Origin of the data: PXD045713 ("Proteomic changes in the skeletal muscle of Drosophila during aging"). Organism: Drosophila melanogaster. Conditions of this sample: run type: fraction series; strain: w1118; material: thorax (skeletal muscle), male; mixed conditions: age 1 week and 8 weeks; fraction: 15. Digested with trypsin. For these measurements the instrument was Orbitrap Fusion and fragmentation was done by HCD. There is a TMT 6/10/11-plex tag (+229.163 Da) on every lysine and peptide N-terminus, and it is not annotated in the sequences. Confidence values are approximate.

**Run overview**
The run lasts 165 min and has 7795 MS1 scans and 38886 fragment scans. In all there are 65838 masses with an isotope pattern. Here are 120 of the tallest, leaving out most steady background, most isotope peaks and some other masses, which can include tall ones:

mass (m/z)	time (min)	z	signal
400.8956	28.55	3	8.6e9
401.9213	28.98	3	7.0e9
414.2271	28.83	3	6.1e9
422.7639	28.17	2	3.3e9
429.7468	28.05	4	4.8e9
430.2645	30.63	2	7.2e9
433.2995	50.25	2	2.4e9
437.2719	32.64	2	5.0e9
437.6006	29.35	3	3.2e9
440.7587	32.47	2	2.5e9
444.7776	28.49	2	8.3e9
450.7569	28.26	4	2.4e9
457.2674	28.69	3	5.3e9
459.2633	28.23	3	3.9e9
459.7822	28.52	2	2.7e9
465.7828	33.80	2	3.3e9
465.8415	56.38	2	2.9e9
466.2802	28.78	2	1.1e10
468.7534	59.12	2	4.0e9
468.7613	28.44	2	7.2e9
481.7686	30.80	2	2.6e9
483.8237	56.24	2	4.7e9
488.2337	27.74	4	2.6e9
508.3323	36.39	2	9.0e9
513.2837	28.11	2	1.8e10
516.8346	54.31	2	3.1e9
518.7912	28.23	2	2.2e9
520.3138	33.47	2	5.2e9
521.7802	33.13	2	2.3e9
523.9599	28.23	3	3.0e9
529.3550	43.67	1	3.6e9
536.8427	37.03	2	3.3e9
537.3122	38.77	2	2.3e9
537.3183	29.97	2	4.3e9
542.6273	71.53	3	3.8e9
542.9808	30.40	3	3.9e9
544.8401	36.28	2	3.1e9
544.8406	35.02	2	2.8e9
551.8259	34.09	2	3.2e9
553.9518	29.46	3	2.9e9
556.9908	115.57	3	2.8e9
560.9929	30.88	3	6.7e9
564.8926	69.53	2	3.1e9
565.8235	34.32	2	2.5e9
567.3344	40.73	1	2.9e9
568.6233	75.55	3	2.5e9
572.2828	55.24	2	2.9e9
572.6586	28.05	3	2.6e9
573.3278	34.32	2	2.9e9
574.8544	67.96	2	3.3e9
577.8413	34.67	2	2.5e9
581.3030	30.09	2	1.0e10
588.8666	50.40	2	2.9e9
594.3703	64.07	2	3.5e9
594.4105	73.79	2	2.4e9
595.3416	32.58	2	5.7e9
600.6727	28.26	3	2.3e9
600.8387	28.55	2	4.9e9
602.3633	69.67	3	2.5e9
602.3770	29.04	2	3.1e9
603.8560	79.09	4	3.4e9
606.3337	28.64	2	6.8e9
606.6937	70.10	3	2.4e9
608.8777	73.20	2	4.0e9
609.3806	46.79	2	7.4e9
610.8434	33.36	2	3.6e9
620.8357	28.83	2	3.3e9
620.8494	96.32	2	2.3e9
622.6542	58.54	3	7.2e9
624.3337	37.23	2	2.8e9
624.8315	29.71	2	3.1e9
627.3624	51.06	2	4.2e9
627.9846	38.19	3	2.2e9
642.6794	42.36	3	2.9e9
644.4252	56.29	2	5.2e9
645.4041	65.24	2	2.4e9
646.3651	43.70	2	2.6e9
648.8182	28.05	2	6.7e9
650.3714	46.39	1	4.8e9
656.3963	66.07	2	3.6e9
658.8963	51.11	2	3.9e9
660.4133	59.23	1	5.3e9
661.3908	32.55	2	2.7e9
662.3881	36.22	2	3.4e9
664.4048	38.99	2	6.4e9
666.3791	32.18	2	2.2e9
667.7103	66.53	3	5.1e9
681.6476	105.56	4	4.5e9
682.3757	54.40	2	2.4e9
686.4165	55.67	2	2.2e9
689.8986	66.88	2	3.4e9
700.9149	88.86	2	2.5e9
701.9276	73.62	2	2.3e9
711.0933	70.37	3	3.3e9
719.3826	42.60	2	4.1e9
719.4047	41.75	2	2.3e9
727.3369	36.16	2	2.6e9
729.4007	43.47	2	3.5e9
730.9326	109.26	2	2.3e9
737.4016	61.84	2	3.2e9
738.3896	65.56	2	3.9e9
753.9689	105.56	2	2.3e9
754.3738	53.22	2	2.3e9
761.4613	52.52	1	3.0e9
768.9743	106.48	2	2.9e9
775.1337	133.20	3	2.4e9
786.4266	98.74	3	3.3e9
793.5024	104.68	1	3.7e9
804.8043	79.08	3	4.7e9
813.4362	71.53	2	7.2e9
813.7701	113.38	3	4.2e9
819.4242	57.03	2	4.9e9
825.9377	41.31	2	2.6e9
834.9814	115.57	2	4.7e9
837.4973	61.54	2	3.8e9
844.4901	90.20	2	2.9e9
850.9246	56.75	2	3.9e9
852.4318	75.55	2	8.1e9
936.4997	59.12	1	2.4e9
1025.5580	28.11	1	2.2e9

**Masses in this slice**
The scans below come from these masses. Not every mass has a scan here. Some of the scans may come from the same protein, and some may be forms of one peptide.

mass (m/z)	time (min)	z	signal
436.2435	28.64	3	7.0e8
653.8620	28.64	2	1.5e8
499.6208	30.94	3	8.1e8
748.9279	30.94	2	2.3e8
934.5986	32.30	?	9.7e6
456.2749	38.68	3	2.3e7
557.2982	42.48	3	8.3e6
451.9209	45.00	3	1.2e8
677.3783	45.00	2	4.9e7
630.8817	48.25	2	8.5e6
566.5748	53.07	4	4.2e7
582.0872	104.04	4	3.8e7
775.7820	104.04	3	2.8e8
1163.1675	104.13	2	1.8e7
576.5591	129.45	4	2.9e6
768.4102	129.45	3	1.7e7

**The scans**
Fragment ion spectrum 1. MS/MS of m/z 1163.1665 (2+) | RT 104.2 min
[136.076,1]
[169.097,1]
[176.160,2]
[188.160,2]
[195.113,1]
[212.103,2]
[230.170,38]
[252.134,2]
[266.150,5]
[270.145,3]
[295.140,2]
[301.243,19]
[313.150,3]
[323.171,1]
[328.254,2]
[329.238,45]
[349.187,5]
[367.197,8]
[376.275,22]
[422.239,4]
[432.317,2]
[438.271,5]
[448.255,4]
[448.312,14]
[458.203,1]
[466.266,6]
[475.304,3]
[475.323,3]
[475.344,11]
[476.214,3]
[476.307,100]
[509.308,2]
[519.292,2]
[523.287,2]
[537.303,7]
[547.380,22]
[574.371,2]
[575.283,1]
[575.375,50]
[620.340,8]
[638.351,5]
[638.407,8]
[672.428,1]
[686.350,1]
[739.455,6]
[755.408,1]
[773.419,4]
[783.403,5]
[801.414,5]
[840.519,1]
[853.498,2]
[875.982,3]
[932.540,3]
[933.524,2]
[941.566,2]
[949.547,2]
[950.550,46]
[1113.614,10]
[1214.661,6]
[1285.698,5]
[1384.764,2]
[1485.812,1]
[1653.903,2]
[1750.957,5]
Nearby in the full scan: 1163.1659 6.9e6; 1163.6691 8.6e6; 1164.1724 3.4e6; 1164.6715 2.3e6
Fragment matches:
  476.307 b2
  575.375 b3
  950.550 y6
  329.238 b1
  230.170 cleaved tag
  547.380 a3
  376.275 y1
  301.243 a1
  448.312 a2
  475.344 y2
  1113.614 y7
  638.407 y3
  367.197 internal-PPAT
  537.303 internal-PPATVA
  1214.661 y8
  739.455 y4
  466.266 internal-PPATV
  1285.698 y9
  1750.957 y14
  266.150 internal-PPA
  313.150 internal-PNT
  875.982 y14 2+
  270.145 internal-PAT
  932.540 y6-H2O
  476.214 internal-TYPN
  941.566 b7
  212.103 internal-PN
  933.524 y6-NH3
  252.134 internal-PAT-H2O
  1653.903 y13
  295.140 internal-PNT-H2O
  853.498 y5
  1384.764 y10
  672.428 b4
  1485.812 y11
  575.283 internal-PNTYV
  169.097 internal-PA
  840.519 b6
  195.113 internal-PP
  136.076 Y immonium
First choice: VFVPPATVATYPNTYVK
Estimated confidence: 99%

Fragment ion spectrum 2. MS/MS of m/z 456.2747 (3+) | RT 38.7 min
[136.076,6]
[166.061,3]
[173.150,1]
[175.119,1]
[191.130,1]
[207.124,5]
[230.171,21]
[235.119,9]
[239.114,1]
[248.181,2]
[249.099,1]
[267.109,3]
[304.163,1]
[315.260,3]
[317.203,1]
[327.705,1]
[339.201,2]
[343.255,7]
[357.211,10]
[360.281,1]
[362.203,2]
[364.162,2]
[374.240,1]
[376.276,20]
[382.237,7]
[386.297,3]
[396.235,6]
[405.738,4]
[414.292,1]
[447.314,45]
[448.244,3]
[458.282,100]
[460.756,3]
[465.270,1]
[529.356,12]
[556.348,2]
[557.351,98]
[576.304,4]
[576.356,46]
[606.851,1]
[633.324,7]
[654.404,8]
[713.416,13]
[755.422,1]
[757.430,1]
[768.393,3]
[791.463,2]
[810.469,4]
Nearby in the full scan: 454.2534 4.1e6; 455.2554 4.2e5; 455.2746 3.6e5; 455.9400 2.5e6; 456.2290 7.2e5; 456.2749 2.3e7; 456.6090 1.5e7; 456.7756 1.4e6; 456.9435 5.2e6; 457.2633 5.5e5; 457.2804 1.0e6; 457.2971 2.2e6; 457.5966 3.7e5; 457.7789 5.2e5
Fragment matches:
  458.282 b2
  557.351 b3
  576.356 y3
  447.314 y2
  230.171 cleaved tag
  376.276 y1
  713.416 y4
  529.356 a3
  357.211 y4 2+
  235.119 internal-PH
  654.404 b4
  343.255 b1
  396.235 b5 2+
  207.124 internal-PH-CO
  405.738 y5 2+
  810.469 y5
  315.260 a1
  267.109 internal-HE
  460.756 b6 2+
  364.162 internal-PHE
  791.463 b5
  239.114 internal-HE-CO
  249.099 internal-HE-H2O
First choice: LDVPHEAK
Estimated confidence: 99%

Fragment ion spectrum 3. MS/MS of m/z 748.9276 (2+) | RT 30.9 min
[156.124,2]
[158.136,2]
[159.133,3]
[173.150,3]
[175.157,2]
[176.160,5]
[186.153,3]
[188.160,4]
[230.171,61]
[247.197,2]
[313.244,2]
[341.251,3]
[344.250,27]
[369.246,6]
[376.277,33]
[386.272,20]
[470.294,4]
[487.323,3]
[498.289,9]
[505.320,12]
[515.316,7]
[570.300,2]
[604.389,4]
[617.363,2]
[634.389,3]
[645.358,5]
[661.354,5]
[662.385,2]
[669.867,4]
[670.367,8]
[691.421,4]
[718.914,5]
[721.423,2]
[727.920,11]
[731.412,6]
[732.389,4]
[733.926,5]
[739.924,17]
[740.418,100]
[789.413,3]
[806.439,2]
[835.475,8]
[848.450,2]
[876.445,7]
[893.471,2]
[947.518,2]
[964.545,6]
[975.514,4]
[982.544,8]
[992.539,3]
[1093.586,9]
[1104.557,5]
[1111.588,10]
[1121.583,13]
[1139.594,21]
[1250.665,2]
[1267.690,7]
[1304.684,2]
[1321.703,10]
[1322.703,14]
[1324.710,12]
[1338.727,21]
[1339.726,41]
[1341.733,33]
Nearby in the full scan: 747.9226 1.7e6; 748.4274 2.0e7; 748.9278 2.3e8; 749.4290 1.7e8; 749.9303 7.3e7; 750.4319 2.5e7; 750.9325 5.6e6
Fragment matches:
  740.418 precursor-NH3 2+
  230.171 cleaved tag
  376.277 y1
  386.272 b1
  739.924 precursor-H2O 2+
  1121.583 b8
  505.320 y2
  1111.588 y8
  1093.586 y8-H2O
  498.289 b2-NH3
  982.544 y7
  835.475 y6
  876.445 b6-NH3
  515.316 b2
  731.412 b4-H2O
  964.545 a7
  1104.557 b8-NH3
  645.358 b3-NH3
  604.389 y3
  975.514 b7-NH3
  691.421 y4
  732.389 b4-NH3
  789.413 b5-NH3
  487.323 a2
  634.389 a3
  992.539 b7
  893.471 b6
  662.385 b3
  806.439 b5
First choice: REFSGSVEK
Estimated confidence: 99%

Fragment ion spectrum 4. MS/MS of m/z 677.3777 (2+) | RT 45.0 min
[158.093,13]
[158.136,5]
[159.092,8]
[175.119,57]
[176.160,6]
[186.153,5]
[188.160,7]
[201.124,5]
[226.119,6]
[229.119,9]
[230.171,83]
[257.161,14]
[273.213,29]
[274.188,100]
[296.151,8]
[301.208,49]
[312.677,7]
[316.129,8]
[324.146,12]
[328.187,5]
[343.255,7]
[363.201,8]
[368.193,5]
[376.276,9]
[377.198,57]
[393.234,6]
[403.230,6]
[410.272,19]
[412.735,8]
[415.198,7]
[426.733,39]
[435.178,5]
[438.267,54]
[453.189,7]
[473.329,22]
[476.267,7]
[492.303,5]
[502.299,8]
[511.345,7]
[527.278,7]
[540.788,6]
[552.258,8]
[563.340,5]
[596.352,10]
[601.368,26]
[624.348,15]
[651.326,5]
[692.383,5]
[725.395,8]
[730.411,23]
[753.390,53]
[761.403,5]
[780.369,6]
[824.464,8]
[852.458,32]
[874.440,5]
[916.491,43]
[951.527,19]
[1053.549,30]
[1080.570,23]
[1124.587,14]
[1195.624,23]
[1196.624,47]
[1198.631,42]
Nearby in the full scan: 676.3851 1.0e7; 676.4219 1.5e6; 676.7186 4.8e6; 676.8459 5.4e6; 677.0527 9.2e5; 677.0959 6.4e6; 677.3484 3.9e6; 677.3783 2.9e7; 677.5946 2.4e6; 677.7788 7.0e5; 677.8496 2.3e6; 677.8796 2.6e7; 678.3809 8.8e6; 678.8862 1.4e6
Fragment matches:
  274.188 y2
  230.171 cleaved tag
  377.198 b4 2+
  175.119 y1
  438.267 b2
  753.390 b4
  301.208 b1
  916.491 y7
  426.733 b5 2+
  852.458 b5
  1053.549 y8
  273.213 a1
  601.368 y5
  730.411 y6
  1080.570 b7
  410.272 a2
  951.527 b6
  624.348 b3
  257.161 y2-NH3
  158.093 y1-NH3
  324.146 internal-HW
  596.352 a3
  229.119 internal-EV
  159.092 W immonium
  824.464 a5
  552.258 internal-HWEV
  725.395 a4
  316.129 internal-WE
  502.299 y4
  296.151 internal-HW-CO
  527.278 y8 2+
  415.198 internal-WEV
  453.189 internal-HWE
  476.267 b6 2+
  403.230 y3
  540.788 b7 2+
  368.193 b4-H2O 2+
  435.178 internal-HWE-H2O
  328.187 internal-EVV
  201.124 internal-EV-CO
First choice: AHWEVVEVR
Estimated confidence: 99%

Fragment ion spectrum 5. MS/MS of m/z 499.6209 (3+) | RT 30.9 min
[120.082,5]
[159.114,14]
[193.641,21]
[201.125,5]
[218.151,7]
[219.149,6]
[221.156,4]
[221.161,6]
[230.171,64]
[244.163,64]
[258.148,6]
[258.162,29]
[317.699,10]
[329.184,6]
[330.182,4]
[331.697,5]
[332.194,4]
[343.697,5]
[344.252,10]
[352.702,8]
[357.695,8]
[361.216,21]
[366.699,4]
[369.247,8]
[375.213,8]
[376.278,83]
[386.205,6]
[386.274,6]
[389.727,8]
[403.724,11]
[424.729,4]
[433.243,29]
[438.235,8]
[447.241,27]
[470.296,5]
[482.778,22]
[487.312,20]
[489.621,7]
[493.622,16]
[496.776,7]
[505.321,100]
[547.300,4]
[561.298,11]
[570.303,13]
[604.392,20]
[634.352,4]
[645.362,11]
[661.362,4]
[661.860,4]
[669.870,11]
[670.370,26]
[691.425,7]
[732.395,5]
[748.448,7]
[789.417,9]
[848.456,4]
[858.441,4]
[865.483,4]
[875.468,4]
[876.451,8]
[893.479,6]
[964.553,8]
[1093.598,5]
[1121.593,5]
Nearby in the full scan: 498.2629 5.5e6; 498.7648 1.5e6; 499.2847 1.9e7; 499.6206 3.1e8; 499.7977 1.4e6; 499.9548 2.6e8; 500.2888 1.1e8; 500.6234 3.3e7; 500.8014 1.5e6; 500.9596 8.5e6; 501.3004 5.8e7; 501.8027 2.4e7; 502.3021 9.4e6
Same neutral mass as scan 3, in a different charge state and at about the same time. Shared peaks include that scan's b1, b6, b8, y1, y2, y3 and y4.
Fragment matches:
  505.321 y2
  376.278 y1
  230.171 cleaved tag
  244.163 y2-H2O 2+
  258.162 b2 2+
  447.241 b6 2+
  193.641 b1 2+
  604.392 y3
  487.312 y2-H2O
  493.622 precursor-H2O 3+
  403.724 b5 2+
  645.362 b3-NH3
  561.298 b8 2+
  789.417 b5-NH3
  876.451 b6-NH3
  438.235 b6-H2O 2+
  375.213 b4 2+
  691.425 y4
  748.448 y5
  496.776 b7 2+
  893.479 b6
  386.274 b1
  331.697 b3 2+
  120.082 F immonium
  732.395 b4-NH3
  1121.593 b8
  1093.598 a8
  366.699 b4-NH3 2+
  547.300 y8-H2O 2+
  865.483 a6
  875.468 b6-H2O
First choice: REFSGSVEK
Estimated confidence: 99%

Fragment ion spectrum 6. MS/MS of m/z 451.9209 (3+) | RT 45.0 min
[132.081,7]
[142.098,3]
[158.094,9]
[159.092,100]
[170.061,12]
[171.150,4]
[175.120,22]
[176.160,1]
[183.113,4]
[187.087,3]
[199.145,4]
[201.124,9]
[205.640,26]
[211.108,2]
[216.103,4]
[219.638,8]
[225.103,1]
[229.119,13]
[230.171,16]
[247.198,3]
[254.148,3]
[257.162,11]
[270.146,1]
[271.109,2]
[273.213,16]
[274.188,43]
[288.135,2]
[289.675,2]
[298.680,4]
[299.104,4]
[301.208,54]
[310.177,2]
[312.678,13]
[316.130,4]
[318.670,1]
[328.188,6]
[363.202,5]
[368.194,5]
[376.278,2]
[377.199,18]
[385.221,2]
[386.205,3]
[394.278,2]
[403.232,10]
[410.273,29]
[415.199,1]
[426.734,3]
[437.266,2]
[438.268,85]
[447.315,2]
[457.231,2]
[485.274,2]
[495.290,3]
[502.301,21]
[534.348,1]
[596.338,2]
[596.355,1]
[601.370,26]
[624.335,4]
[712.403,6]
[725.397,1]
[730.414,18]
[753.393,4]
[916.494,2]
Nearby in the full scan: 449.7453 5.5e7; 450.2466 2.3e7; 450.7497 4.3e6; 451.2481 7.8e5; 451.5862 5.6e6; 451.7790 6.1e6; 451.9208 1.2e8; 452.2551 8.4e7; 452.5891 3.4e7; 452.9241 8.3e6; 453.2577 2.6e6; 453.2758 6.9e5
The same neutral mass as scan 4, in a different charge state and at about the same time. The peaks in common include scan 4's b5 2+, y1, y2, y3, y4, y5, y6 and y7.
Fragment matches:
  159.092 W immonium
  438.268 b2
  301.208 b1
  274.188 y2
  410.273 a2
  601.370 y5
  175.120 y1
  502.301 y4
  730.414 y6
  377.199 b4 2+
  273.213 a1
  230.171 cleaved tag
  312.678 b3 2+
  229.119 internal-EV
  257.162 y2-NH3
  403.232 y3
  158.094 y1-NH3
  201.124 internal-EV-CO
  219.638 b2 2+
  712.403 y6-H2O
  328.188 internal-EVV
  368.194 b4-H2O 2+
  753.393 b4
  199.145 internal-VV
  171.150 internal-VV-CO
  316.130 internal-WE
  426.734 b5 2+
  386.205 y3-NH3
  916.494 y7
  310.177 internal-EVV-H2O
  211.108 internal-EV-H2O
  485.274 y4-NH3
  385.221 y3-H2O
  457.231 internal-EVVE
  288.135 internal-WE-CO
  596.355 a3
  415.199 internal-WEV
  725.397 a4
First choice: AHWEVVEVR
Estimated confidence: 99%

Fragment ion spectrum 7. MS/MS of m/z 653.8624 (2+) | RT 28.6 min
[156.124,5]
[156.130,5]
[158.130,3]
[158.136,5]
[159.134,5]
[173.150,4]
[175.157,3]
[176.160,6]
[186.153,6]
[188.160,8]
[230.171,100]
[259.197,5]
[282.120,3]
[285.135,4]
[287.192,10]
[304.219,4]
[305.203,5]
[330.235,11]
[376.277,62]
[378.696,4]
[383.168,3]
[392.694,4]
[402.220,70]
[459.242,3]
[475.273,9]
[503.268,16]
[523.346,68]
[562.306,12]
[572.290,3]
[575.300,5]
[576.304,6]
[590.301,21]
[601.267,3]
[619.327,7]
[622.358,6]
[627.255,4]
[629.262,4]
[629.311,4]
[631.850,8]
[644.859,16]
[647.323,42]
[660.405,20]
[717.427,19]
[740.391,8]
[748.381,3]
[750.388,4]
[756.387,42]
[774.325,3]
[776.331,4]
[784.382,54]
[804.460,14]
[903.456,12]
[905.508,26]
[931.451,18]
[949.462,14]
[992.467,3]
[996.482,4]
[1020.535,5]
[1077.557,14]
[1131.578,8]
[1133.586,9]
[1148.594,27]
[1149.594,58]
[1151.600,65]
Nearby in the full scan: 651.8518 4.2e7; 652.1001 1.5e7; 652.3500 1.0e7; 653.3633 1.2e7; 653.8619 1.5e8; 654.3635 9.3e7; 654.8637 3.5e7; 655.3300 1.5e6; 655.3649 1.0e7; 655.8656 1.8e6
Fragment matches:
  230.171 cleaved tag
  402.220 b2
  523.346 y2
  376.277 y1
  784.382 b6
  756.387 a6
  647.323 b5
  905.508 y6
  590.301 b4
  660.405 y3
  717.427 y4
  931.451 b7
  503.268 b3
  644.859 precursor-H2O 2+
  804.460 y5
  562.306 a4
  903.456 a7
  287.192 b1
  475.273 a3
  619.327 a5
  259.197 a1
  1020.535 y7
  285.135 internal-HF
  392.694 b6 2+
  629.311 b5-H2O
  572.290 b4-H2O
  383.168 internal-TSGH
  282.120 internal-SGH
First choice: GDTSGHFK
Estimated confidence: 99%

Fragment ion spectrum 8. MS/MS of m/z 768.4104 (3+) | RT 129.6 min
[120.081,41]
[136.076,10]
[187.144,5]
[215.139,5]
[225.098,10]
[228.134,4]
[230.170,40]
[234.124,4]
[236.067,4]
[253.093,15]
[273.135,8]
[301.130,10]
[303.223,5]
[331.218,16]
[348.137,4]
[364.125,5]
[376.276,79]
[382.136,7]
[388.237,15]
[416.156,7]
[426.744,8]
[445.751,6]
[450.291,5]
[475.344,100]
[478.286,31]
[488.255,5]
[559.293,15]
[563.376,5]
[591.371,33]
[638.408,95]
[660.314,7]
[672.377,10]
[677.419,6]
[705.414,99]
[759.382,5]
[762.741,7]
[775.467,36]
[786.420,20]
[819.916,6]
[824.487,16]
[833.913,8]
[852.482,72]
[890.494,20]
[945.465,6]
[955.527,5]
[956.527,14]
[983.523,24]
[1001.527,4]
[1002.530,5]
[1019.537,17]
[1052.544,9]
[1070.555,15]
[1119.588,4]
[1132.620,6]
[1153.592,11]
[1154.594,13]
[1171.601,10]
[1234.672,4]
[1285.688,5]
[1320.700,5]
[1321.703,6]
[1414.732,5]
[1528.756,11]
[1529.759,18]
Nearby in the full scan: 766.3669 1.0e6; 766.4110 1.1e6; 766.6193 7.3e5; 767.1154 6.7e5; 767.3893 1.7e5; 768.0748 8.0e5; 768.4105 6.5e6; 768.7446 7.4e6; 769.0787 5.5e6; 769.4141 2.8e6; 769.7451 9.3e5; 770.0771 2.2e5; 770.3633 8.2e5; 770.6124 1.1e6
Fragment matches:
  475.344 y2
  705.414 b4
  638.408 y3
  376.276 y1
  852.482 b5
  120.081 F immonium
  230.170 cleaved tag
  775.467 y4
  591.371 b3
  478.286 b2
  983.523 b6
  890.494 y5
  1529.759 b11 isotope
  1019.537 y6
  331.218 b1
  824.487 a5
  388.237 y4 2+
  1070.555 b7
  253.093 internal-DH
  1154.594 b8-H2O isotope
  1153.592 b8-H2O
  1528.756 b11
  225.098 internal-DH-CO
  1171.601 b8
  136.076 Y immonium
  301.130 internal-HY
  1052.544 b7-H2O
  273.135 internal-HY-CO
  416.156 internal-DHY
  382.136 internal-EDH
  762.741 precursor-NH3 3+
  1321.703 y9 isotope
  677.419 a4
  445.751 y5 2+
  1132.620 y7
  303.223 a1
  563.376 a3
  215.139 internal-TL
  450.291 a2
  1320.700 y9
  187.144 internal-TL-CO
  364.125 internal-EDH-H2O
  955.527 a6
  1002.530 y6-H2O isotope
  1001.527 y6-H2O
  228.134 internal-LN
First choice: TFLNFMSTLEDHYVK
Estimated confidence: 99%

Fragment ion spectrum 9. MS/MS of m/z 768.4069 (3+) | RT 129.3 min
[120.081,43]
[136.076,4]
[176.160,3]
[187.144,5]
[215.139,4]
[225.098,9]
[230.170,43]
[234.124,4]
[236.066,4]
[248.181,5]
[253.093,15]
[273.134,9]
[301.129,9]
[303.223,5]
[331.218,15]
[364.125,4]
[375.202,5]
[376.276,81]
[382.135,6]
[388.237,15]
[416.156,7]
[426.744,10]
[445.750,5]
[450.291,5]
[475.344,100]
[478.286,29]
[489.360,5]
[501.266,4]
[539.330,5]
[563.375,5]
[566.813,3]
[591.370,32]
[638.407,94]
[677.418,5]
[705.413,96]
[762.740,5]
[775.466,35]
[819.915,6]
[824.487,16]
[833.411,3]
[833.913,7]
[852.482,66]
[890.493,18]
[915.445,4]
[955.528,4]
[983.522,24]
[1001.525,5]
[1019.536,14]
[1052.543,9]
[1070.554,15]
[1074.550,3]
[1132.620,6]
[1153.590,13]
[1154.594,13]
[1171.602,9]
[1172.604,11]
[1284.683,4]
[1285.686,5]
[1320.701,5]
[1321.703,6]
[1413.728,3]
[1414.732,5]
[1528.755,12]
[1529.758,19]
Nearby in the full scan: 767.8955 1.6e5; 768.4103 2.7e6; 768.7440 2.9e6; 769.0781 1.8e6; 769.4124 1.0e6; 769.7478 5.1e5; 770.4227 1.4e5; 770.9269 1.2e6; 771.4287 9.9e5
Same precursor as scan 8 and at about the same time. The peaks in common include that scan's y3, y4, y4 2+, y5, y5 2+, y6, y7 and y9.
Fragment matches:
  475.344 y2
  705.413 b4
  638.407 y3
  376.276 y1
  852.482 b5
  230.170 cleaved tag
  120.081 F immonium
  775.466 y4
  591.370 b3
  478.286 b2
  983.522 b6
  1529.758 b11 isotope
  890.493 y5
  824.487 a5
  388.237 y4 2+
  1070.554 b7
  253.093 internal-DH
  331.218 b1
  1019.536 y6
  1154.594 b8-H2O isotope
  1153.590 b8-H2O
  1528.755 b11
  1172.604 b8 isotope
  1171.602 b8
  225.098 internal-DH-CO
  301.129 internal-HY
  1052.543 b7-H2O
  273.134 internal-HY-CO
  416.156 internal-DHY
  382.135 internal-EDH
  1321.703 y9 isotope
  1132.620 y7
  1320.701 y9
  1285.686 b9 isotope
  563.375 a3
  303.223 a1
  762.740 precursor-NH3 3+
  677.418 a4
  450.291 a2
  1414.732 b10 isotope
  187.144 internal-TL-CO
  1001.525 y6-H2O
  445.750 y5 2+
  375.202 internal-FLN
  215.139 internal-TL
  955.528 a6
  1284.683 b9
  364.125 internal-EDH-H2O
  136.076 Y immonium
  501.266 y6-H2O 2+
  1413.728 b10
  566.813 y7 2+
  833.411 b12 2+
First choice: TFLNFMSTLEDHYVK
Estimated confidence: 99%

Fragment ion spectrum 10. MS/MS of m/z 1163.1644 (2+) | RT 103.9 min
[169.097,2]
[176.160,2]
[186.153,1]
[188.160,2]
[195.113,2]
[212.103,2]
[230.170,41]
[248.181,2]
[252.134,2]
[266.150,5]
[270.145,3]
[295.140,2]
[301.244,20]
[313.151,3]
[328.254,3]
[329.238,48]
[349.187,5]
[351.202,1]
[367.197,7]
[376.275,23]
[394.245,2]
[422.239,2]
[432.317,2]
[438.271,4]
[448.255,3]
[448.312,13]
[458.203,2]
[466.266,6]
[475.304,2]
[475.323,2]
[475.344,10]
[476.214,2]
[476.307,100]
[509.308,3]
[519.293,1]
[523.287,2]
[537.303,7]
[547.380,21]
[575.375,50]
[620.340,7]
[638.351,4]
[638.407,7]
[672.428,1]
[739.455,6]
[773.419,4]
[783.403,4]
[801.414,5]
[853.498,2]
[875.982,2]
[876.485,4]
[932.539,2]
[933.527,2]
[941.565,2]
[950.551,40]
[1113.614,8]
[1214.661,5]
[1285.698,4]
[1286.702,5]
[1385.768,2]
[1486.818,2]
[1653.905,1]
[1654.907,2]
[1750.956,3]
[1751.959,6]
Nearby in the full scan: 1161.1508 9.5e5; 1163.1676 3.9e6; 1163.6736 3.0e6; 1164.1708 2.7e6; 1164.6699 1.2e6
Same precursor as scan 1 and at about the same time. Recurring here: scan 1's y5, y6, y7, y8, y9, y13, y14 and y14 2+.
Fragment matches:
  476.307 b2
  575.375 b3
  329.238 b1
  230.170 cleaved tag
  950.551 y6
  376.275 y1
  547.380 a3
  301.244 a1
  448.312 a2
  475.344 y2
  1113.614 y7
  638.407 y3
  367.197 internal-PPAT
  537.303 internal-PPATVA
  466.266 internal-PPATV
  739.455 y4
  1751.959 y14 isotope
  266.150 internal-PPA
  1286.702 y9 isotope
  1214.661 y8
  1285.698 y9
  876.485 y14 2+ isotope
  1750.956 y14
  313.151 internal-PNT
  270.145 internal-PAT
  476.214 internal-TYPN
  932.539 y6-H2O
  941.565 b7
  853.498 y5
  875.982 y14 2+
  252.134 internal-PAT-H2O
  212.103 internal-PN
  1654.907 y13 isotope
  195.113 internal-PP
  295.140 internal-PNT-H2O
  933.527 y6-NH3
  169.097 internal-PA
  1653.905 y13
  672.428 b4
First choice: VFVPPATVATYPNTYVK
Estimated confidence: 99%

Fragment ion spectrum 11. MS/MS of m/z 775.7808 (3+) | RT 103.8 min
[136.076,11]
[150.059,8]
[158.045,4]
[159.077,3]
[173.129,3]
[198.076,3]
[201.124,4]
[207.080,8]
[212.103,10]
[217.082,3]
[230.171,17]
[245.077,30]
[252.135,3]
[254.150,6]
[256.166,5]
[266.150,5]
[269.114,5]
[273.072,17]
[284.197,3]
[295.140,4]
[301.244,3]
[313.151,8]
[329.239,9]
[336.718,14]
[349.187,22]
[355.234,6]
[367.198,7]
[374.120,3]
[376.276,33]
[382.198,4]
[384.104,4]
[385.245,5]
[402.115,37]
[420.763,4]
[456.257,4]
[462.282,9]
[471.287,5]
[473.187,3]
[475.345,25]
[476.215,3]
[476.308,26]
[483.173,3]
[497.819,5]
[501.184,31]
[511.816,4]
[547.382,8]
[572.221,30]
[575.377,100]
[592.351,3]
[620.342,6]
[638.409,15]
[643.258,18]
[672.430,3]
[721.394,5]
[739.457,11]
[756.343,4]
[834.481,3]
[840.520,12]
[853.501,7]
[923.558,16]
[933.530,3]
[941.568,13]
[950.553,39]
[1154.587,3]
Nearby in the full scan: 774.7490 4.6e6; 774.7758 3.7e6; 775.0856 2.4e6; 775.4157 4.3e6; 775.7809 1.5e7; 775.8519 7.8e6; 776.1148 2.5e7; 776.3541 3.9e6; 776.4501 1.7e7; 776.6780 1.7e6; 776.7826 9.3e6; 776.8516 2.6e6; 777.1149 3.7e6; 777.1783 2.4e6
The same neutral mass as scan 1, in a different charge state and at about the same time. Recurring here: that scan's b6, b7, y1, y2, y3, y4, y5 and y6.
Fragment matches:
  575.377 b3
  950.553 y6
  376.276 y1
  476.308 b2
  475.345 y2
  230.171 cleaved tag
  923.558 b7-H2O
  638.409 y3
  941.568 b7
  840.520 b6
  739.457 y4
  136.076 Y immonium
  212.103 internal-PN
  329.239 b1
  547.382 a3
  313.151 internal-PNT
  853.501 y5
  367.198 internal-PPAT
  266.150 internal-PPA
  295.140 internal-PNT-H2O
  201.124 internal-TV
  173.129 internal-TV-CO
  672.430 b4
  476.215 internal-TYPN
  933.530 y6-NH3
  301.244 a1
First choice: VFVPPATVATYPNTYVK
Estimated confidence: 99%

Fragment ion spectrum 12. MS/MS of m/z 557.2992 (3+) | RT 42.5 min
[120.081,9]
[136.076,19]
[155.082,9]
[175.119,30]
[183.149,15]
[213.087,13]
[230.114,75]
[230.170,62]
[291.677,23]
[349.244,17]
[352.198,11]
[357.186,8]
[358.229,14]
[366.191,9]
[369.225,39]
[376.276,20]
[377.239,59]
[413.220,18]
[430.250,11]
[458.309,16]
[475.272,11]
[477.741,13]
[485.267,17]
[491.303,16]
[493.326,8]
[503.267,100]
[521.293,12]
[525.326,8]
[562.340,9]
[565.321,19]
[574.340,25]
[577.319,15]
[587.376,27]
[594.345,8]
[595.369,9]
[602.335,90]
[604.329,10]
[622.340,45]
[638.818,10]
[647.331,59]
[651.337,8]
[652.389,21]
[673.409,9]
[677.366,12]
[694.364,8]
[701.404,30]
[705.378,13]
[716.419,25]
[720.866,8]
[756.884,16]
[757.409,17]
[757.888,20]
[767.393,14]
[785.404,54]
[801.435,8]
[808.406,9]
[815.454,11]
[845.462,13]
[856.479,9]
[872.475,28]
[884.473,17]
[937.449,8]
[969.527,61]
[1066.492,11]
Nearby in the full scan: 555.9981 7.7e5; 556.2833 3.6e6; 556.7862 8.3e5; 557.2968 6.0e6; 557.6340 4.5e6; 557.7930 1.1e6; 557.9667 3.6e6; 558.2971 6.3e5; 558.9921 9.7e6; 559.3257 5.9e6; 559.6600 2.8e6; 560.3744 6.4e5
Fragment matches:
  230.170 cleaved tag
  377.239 b1
  647.331 y11 2+
  369.225 y3
  175.119 y1
  587.376 b3
  716.419 b4
  291.677 y5 2+
  565.321 y5-NH3
  413.220 y7 2+
  349.244 a1
  477.741 y8 2+
  845.462 b5
  352.198 y3-NH3
  1066.492 y9-NH3
  638.818 y11-NH3 2+
  808.406 y7-NH3
  120.081 F immonium
  694.364 y6-NH3
  525.326 y4
  651.337 b9 2+
  937.449 y8-NH3
First choice: FPIEENEGRPPR
Estimated confidence: 99%

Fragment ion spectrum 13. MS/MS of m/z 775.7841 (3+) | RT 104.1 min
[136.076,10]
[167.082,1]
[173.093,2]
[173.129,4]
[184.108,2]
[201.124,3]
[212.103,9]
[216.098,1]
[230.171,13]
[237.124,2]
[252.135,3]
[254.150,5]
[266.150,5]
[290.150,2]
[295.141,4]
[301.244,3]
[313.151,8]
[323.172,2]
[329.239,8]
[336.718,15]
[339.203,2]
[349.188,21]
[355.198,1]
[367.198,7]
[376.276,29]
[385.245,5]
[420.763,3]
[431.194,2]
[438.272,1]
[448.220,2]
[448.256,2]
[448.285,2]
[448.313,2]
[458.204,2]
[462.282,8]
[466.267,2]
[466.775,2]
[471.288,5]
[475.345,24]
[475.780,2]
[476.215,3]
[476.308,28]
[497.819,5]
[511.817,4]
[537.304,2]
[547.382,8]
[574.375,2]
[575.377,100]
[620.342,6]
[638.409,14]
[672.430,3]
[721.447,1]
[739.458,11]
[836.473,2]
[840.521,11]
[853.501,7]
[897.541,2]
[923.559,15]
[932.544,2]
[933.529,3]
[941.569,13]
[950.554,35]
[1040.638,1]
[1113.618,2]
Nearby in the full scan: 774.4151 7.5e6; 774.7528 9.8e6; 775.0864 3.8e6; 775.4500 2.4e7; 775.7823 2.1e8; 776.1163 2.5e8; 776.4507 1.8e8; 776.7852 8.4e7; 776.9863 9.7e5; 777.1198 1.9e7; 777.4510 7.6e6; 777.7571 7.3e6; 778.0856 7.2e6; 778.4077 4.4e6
The same precursor as scan 11 and at about the same time. Recurring here: that scan's b6, b7, y1, y2, y3, y4, y5 and y6.
Fragment matches:
  575.377 b3
  950.554 y6
  376.276 y1
  476.308 b2
  475.345 y2
  923.559 b7-H2O
  638.409 y3
  941.569 b7
  230.171 cleaved tag
  840.521 b6
  739.458 y4
  136.076 Y immonium
  212.103 internal-PN
  547.382 a3
  329.239 b1
  313.151 internal-PNT
  853.501 y5
  367.198 internal-PPAT
  266.150 internal-PPA
  295.141 internal-PNT-H2O
  173.129 internal-TV-CO
  201.124 internal-TV
  672.430 b4
  476.215 internal-TYPN
  933.529 y6-NH3
  301.244 a1
  932.544 y6-H2O
  448.313 a2
  1113.618 y7
  466.267 internal-PPATV
  475.780 y6 2+
  537.304 internal-PPATVA
  836.473 y5-NH3
  466.775 y6-H2O 2+
  184.108 internal-PN-CO
  173.093 internal-AT
  216.098 internal-NT
  721.447 y4-H2O
  1040.638 b8
First choice: VFVPPATVATYPNTYVK
Estimated confidence: 99%

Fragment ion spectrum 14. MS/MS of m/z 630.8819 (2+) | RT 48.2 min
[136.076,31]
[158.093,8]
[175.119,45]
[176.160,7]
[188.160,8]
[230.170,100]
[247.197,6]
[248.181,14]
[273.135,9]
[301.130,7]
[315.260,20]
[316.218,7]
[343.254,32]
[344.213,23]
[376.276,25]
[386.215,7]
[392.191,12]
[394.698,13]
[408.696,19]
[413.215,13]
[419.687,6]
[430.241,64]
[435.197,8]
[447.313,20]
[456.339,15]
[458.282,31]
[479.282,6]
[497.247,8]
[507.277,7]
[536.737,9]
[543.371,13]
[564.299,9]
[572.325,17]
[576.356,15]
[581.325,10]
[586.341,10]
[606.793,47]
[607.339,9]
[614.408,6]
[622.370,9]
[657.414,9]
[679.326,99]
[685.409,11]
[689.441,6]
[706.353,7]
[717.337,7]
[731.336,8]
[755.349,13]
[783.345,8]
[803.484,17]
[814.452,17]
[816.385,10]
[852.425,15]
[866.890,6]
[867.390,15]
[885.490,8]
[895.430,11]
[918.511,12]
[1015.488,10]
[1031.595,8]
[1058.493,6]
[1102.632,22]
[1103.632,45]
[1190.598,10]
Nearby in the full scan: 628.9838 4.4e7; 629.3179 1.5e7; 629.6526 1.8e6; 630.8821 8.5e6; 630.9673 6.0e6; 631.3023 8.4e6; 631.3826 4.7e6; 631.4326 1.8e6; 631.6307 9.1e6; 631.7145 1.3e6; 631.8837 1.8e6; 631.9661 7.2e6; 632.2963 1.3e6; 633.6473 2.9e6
Fragment matches:
  230.170 cleaved tag
  343.254 b1
  458.282 b2
  376.276 y1
  315.260 a1
  447.313 y2
  803.484 y5
  814.452 b5
  572.325 b3
  576.356 y3
  918.511 y6
  685.409 b4
  657.414 a4
  622.370 precursor-NH3 2+
  885.490 b6
  689.441 y4
First choice: LDNIEAK
Estimated confidence: 99%

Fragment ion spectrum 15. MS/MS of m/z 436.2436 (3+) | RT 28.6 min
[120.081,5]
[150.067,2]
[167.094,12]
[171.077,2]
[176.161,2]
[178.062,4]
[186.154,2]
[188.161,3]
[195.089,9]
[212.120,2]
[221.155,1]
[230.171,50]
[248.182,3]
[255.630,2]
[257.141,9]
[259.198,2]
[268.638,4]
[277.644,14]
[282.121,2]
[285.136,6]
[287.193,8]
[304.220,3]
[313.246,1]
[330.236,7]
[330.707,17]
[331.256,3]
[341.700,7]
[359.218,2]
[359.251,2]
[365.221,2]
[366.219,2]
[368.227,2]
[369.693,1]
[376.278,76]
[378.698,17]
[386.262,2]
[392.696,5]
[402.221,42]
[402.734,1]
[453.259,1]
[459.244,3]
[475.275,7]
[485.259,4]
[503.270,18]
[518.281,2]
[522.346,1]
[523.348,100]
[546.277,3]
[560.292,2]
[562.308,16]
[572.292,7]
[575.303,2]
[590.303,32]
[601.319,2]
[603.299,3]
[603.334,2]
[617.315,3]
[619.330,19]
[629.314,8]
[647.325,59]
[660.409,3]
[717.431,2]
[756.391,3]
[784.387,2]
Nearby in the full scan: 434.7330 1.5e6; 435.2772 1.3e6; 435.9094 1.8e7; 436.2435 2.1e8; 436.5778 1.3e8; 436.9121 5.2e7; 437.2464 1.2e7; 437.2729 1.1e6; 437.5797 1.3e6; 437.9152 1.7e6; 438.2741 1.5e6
Same neutral mass as scan 7, in a different charge state and at about the same time. Recurring here: that scan's b4, b5, b6, b6 2+, y1, y2, y3 and y4.
Fragment matches:
  523.348 y2
  376.278 y1
  647.325 b5
  230.171 cleaved tag
  402.221 b2
  590.303 b4
  619.330 a5
  503.270 b3
  330.707 y3 2+
  562.308 a4
  167.094 internal-GH-CO
  195.089 internal-GH
  257.141 internal-HF-CO
  287.193 b1
  629.314 b5-H2O
  572.292 b4-H2O
  475.275 a3
  285.136 internal-HF
  120.081 F immonium
  392.696 b6 2+
  485.259 b3-H2O
  756.391 a6
  660.409 y3
  359.251 y1-NH3
  359.218 y4 2+
  717.431 y4
  784.387 b6
  282.121 internal-SGH
  259.198 a1
  402.734 y5 2+
  453.259 y6 2+
First choice: GDTSGHFK
Estimated confidence: 99%

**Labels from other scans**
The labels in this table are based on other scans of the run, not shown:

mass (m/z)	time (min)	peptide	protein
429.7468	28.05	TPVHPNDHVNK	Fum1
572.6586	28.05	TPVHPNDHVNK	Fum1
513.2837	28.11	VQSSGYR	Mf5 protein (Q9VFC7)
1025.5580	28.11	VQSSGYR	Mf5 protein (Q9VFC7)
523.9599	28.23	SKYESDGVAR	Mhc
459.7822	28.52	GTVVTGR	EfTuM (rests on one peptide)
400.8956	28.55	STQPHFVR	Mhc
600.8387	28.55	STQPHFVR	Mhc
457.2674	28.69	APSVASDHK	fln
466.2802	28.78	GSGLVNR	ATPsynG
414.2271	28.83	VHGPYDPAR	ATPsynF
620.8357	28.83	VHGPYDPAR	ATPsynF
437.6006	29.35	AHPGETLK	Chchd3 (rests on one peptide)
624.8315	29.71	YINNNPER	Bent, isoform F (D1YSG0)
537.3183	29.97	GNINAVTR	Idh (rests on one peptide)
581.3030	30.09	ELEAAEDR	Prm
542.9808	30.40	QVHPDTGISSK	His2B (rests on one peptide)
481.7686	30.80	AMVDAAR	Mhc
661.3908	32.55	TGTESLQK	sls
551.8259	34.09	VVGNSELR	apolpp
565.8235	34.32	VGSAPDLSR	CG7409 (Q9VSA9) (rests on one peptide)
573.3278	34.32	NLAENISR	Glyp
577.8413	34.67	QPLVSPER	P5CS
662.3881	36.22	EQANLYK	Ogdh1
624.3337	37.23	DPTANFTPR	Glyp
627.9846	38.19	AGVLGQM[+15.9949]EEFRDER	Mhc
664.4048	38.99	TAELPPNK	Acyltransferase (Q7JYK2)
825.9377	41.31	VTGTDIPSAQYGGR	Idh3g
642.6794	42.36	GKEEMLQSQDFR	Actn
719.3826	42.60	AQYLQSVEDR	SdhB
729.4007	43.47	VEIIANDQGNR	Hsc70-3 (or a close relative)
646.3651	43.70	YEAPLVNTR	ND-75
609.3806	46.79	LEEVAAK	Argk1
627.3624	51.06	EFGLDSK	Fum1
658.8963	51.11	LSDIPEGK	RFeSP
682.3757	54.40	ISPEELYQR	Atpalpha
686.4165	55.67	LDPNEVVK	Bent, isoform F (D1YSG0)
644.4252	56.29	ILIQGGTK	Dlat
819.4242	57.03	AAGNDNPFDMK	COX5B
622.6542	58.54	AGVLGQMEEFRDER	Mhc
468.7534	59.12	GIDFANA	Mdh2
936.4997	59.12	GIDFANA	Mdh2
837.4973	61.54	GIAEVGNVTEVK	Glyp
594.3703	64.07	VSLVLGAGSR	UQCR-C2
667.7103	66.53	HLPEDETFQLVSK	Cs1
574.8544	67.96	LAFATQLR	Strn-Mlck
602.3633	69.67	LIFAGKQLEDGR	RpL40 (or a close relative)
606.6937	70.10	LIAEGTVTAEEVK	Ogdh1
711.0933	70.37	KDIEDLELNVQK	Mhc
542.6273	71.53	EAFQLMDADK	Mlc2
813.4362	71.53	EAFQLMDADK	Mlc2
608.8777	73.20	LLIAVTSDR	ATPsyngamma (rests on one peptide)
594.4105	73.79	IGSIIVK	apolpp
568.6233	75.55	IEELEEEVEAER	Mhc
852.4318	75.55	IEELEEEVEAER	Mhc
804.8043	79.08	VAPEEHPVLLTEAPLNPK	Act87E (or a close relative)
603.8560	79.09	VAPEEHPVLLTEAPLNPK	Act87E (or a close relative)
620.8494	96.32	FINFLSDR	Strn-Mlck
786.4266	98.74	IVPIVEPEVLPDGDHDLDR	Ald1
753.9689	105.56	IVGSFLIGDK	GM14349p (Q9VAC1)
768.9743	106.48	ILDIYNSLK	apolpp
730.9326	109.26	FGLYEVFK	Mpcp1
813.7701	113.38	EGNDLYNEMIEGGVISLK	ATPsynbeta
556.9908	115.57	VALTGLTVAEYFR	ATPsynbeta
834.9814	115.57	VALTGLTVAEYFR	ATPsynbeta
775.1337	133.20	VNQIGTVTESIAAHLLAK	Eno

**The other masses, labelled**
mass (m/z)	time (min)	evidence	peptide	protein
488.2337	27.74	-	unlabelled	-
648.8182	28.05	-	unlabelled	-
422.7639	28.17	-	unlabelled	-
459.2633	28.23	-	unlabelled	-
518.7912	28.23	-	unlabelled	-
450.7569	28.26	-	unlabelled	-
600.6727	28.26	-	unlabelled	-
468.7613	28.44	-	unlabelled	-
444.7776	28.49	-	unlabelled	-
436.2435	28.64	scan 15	GDTSGHFK	AnxB9
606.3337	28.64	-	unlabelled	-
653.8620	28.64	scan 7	GDTSGHFK	AnxB9
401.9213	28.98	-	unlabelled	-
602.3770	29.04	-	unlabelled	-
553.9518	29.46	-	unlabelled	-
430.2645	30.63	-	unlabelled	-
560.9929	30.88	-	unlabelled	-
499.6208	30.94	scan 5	REFSGSVEK	AnxB9
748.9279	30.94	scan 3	REFSGSVEK	AnxB9
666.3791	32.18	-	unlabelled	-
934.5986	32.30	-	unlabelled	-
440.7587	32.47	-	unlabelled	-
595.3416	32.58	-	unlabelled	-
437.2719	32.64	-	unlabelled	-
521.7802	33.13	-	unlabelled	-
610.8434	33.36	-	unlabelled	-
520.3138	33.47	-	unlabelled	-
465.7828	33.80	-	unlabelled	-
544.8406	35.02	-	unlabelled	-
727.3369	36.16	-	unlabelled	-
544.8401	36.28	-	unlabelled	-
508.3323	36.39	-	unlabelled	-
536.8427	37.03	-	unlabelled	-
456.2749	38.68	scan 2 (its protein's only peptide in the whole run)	LDVPHEAK	Ugp (rests on one peptide)
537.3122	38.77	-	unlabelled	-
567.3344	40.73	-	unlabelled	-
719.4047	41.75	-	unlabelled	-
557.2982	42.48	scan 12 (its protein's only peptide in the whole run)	FPIEENEGRPPR	Pnn (rests on one peptide)
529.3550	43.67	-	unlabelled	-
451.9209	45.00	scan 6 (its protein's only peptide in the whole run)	AHWEVVEVR	Galactose mutarotase (C5WLR2) (rests on one peptide)
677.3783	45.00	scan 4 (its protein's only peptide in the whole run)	AHWEVVEVR	Galactose mutarotase (C5WLR2) (rests on one peptide)
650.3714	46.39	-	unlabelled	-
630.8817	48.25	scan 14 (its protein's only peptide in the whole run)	LDNIEAK	DNA replication complex GINS protein PSF3 (B4F5Q5) (rests on one peptide)
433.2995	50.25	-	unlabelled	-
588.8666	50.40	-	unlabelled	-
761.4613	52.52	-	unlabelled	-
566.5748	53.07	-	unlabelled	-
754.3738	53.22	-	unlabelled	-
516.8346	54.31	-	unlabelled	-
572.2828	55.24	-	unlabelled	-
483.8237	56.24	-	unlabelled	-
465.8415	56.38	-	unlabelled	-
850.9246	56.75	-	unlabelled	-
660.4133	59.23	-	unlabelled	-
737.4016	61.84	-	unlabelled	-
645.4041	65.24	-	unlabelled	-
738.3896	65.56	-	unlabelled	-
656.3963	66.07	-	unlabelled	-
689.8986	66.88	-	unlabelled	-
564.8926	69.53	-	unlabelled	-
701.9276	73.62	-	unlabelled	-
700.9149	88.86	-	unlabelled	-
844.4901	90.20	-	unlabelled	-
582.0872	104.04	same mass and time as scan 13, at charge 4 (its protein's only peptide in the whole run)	VFVPPATVATYPNTYVK	IP05440p (Q0IGZ1) (rests on one peptide)
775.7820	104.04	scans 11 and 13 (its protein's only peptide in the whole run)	VFVPPATVATYPNTYVK	IP05440p (Q0IGZ1) (rests on one peptide)
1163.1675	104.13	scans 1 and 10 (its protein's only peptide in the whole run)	VFVPPATVATYPNTYVK	IP05440p (Q0IGZ1) (rests on one peptide)
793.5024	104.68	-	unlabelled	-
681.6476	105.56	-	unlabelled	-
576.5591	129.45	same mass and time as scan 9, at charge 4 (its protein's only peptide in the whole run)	TFLNFMSTLEDHYVK	dnc (rests on one peptide)
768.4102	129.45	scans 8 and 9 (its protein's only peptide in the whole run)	TFLNFMSTLEDHYVK	dnc (rests on one peptide)

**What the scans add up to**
- Scans 3, 5, 7 and 15: 2 peptides of Annexin B9 (AnxB9, P22464). These scans cover residues 149-156 and 233-241 of its 324 residues.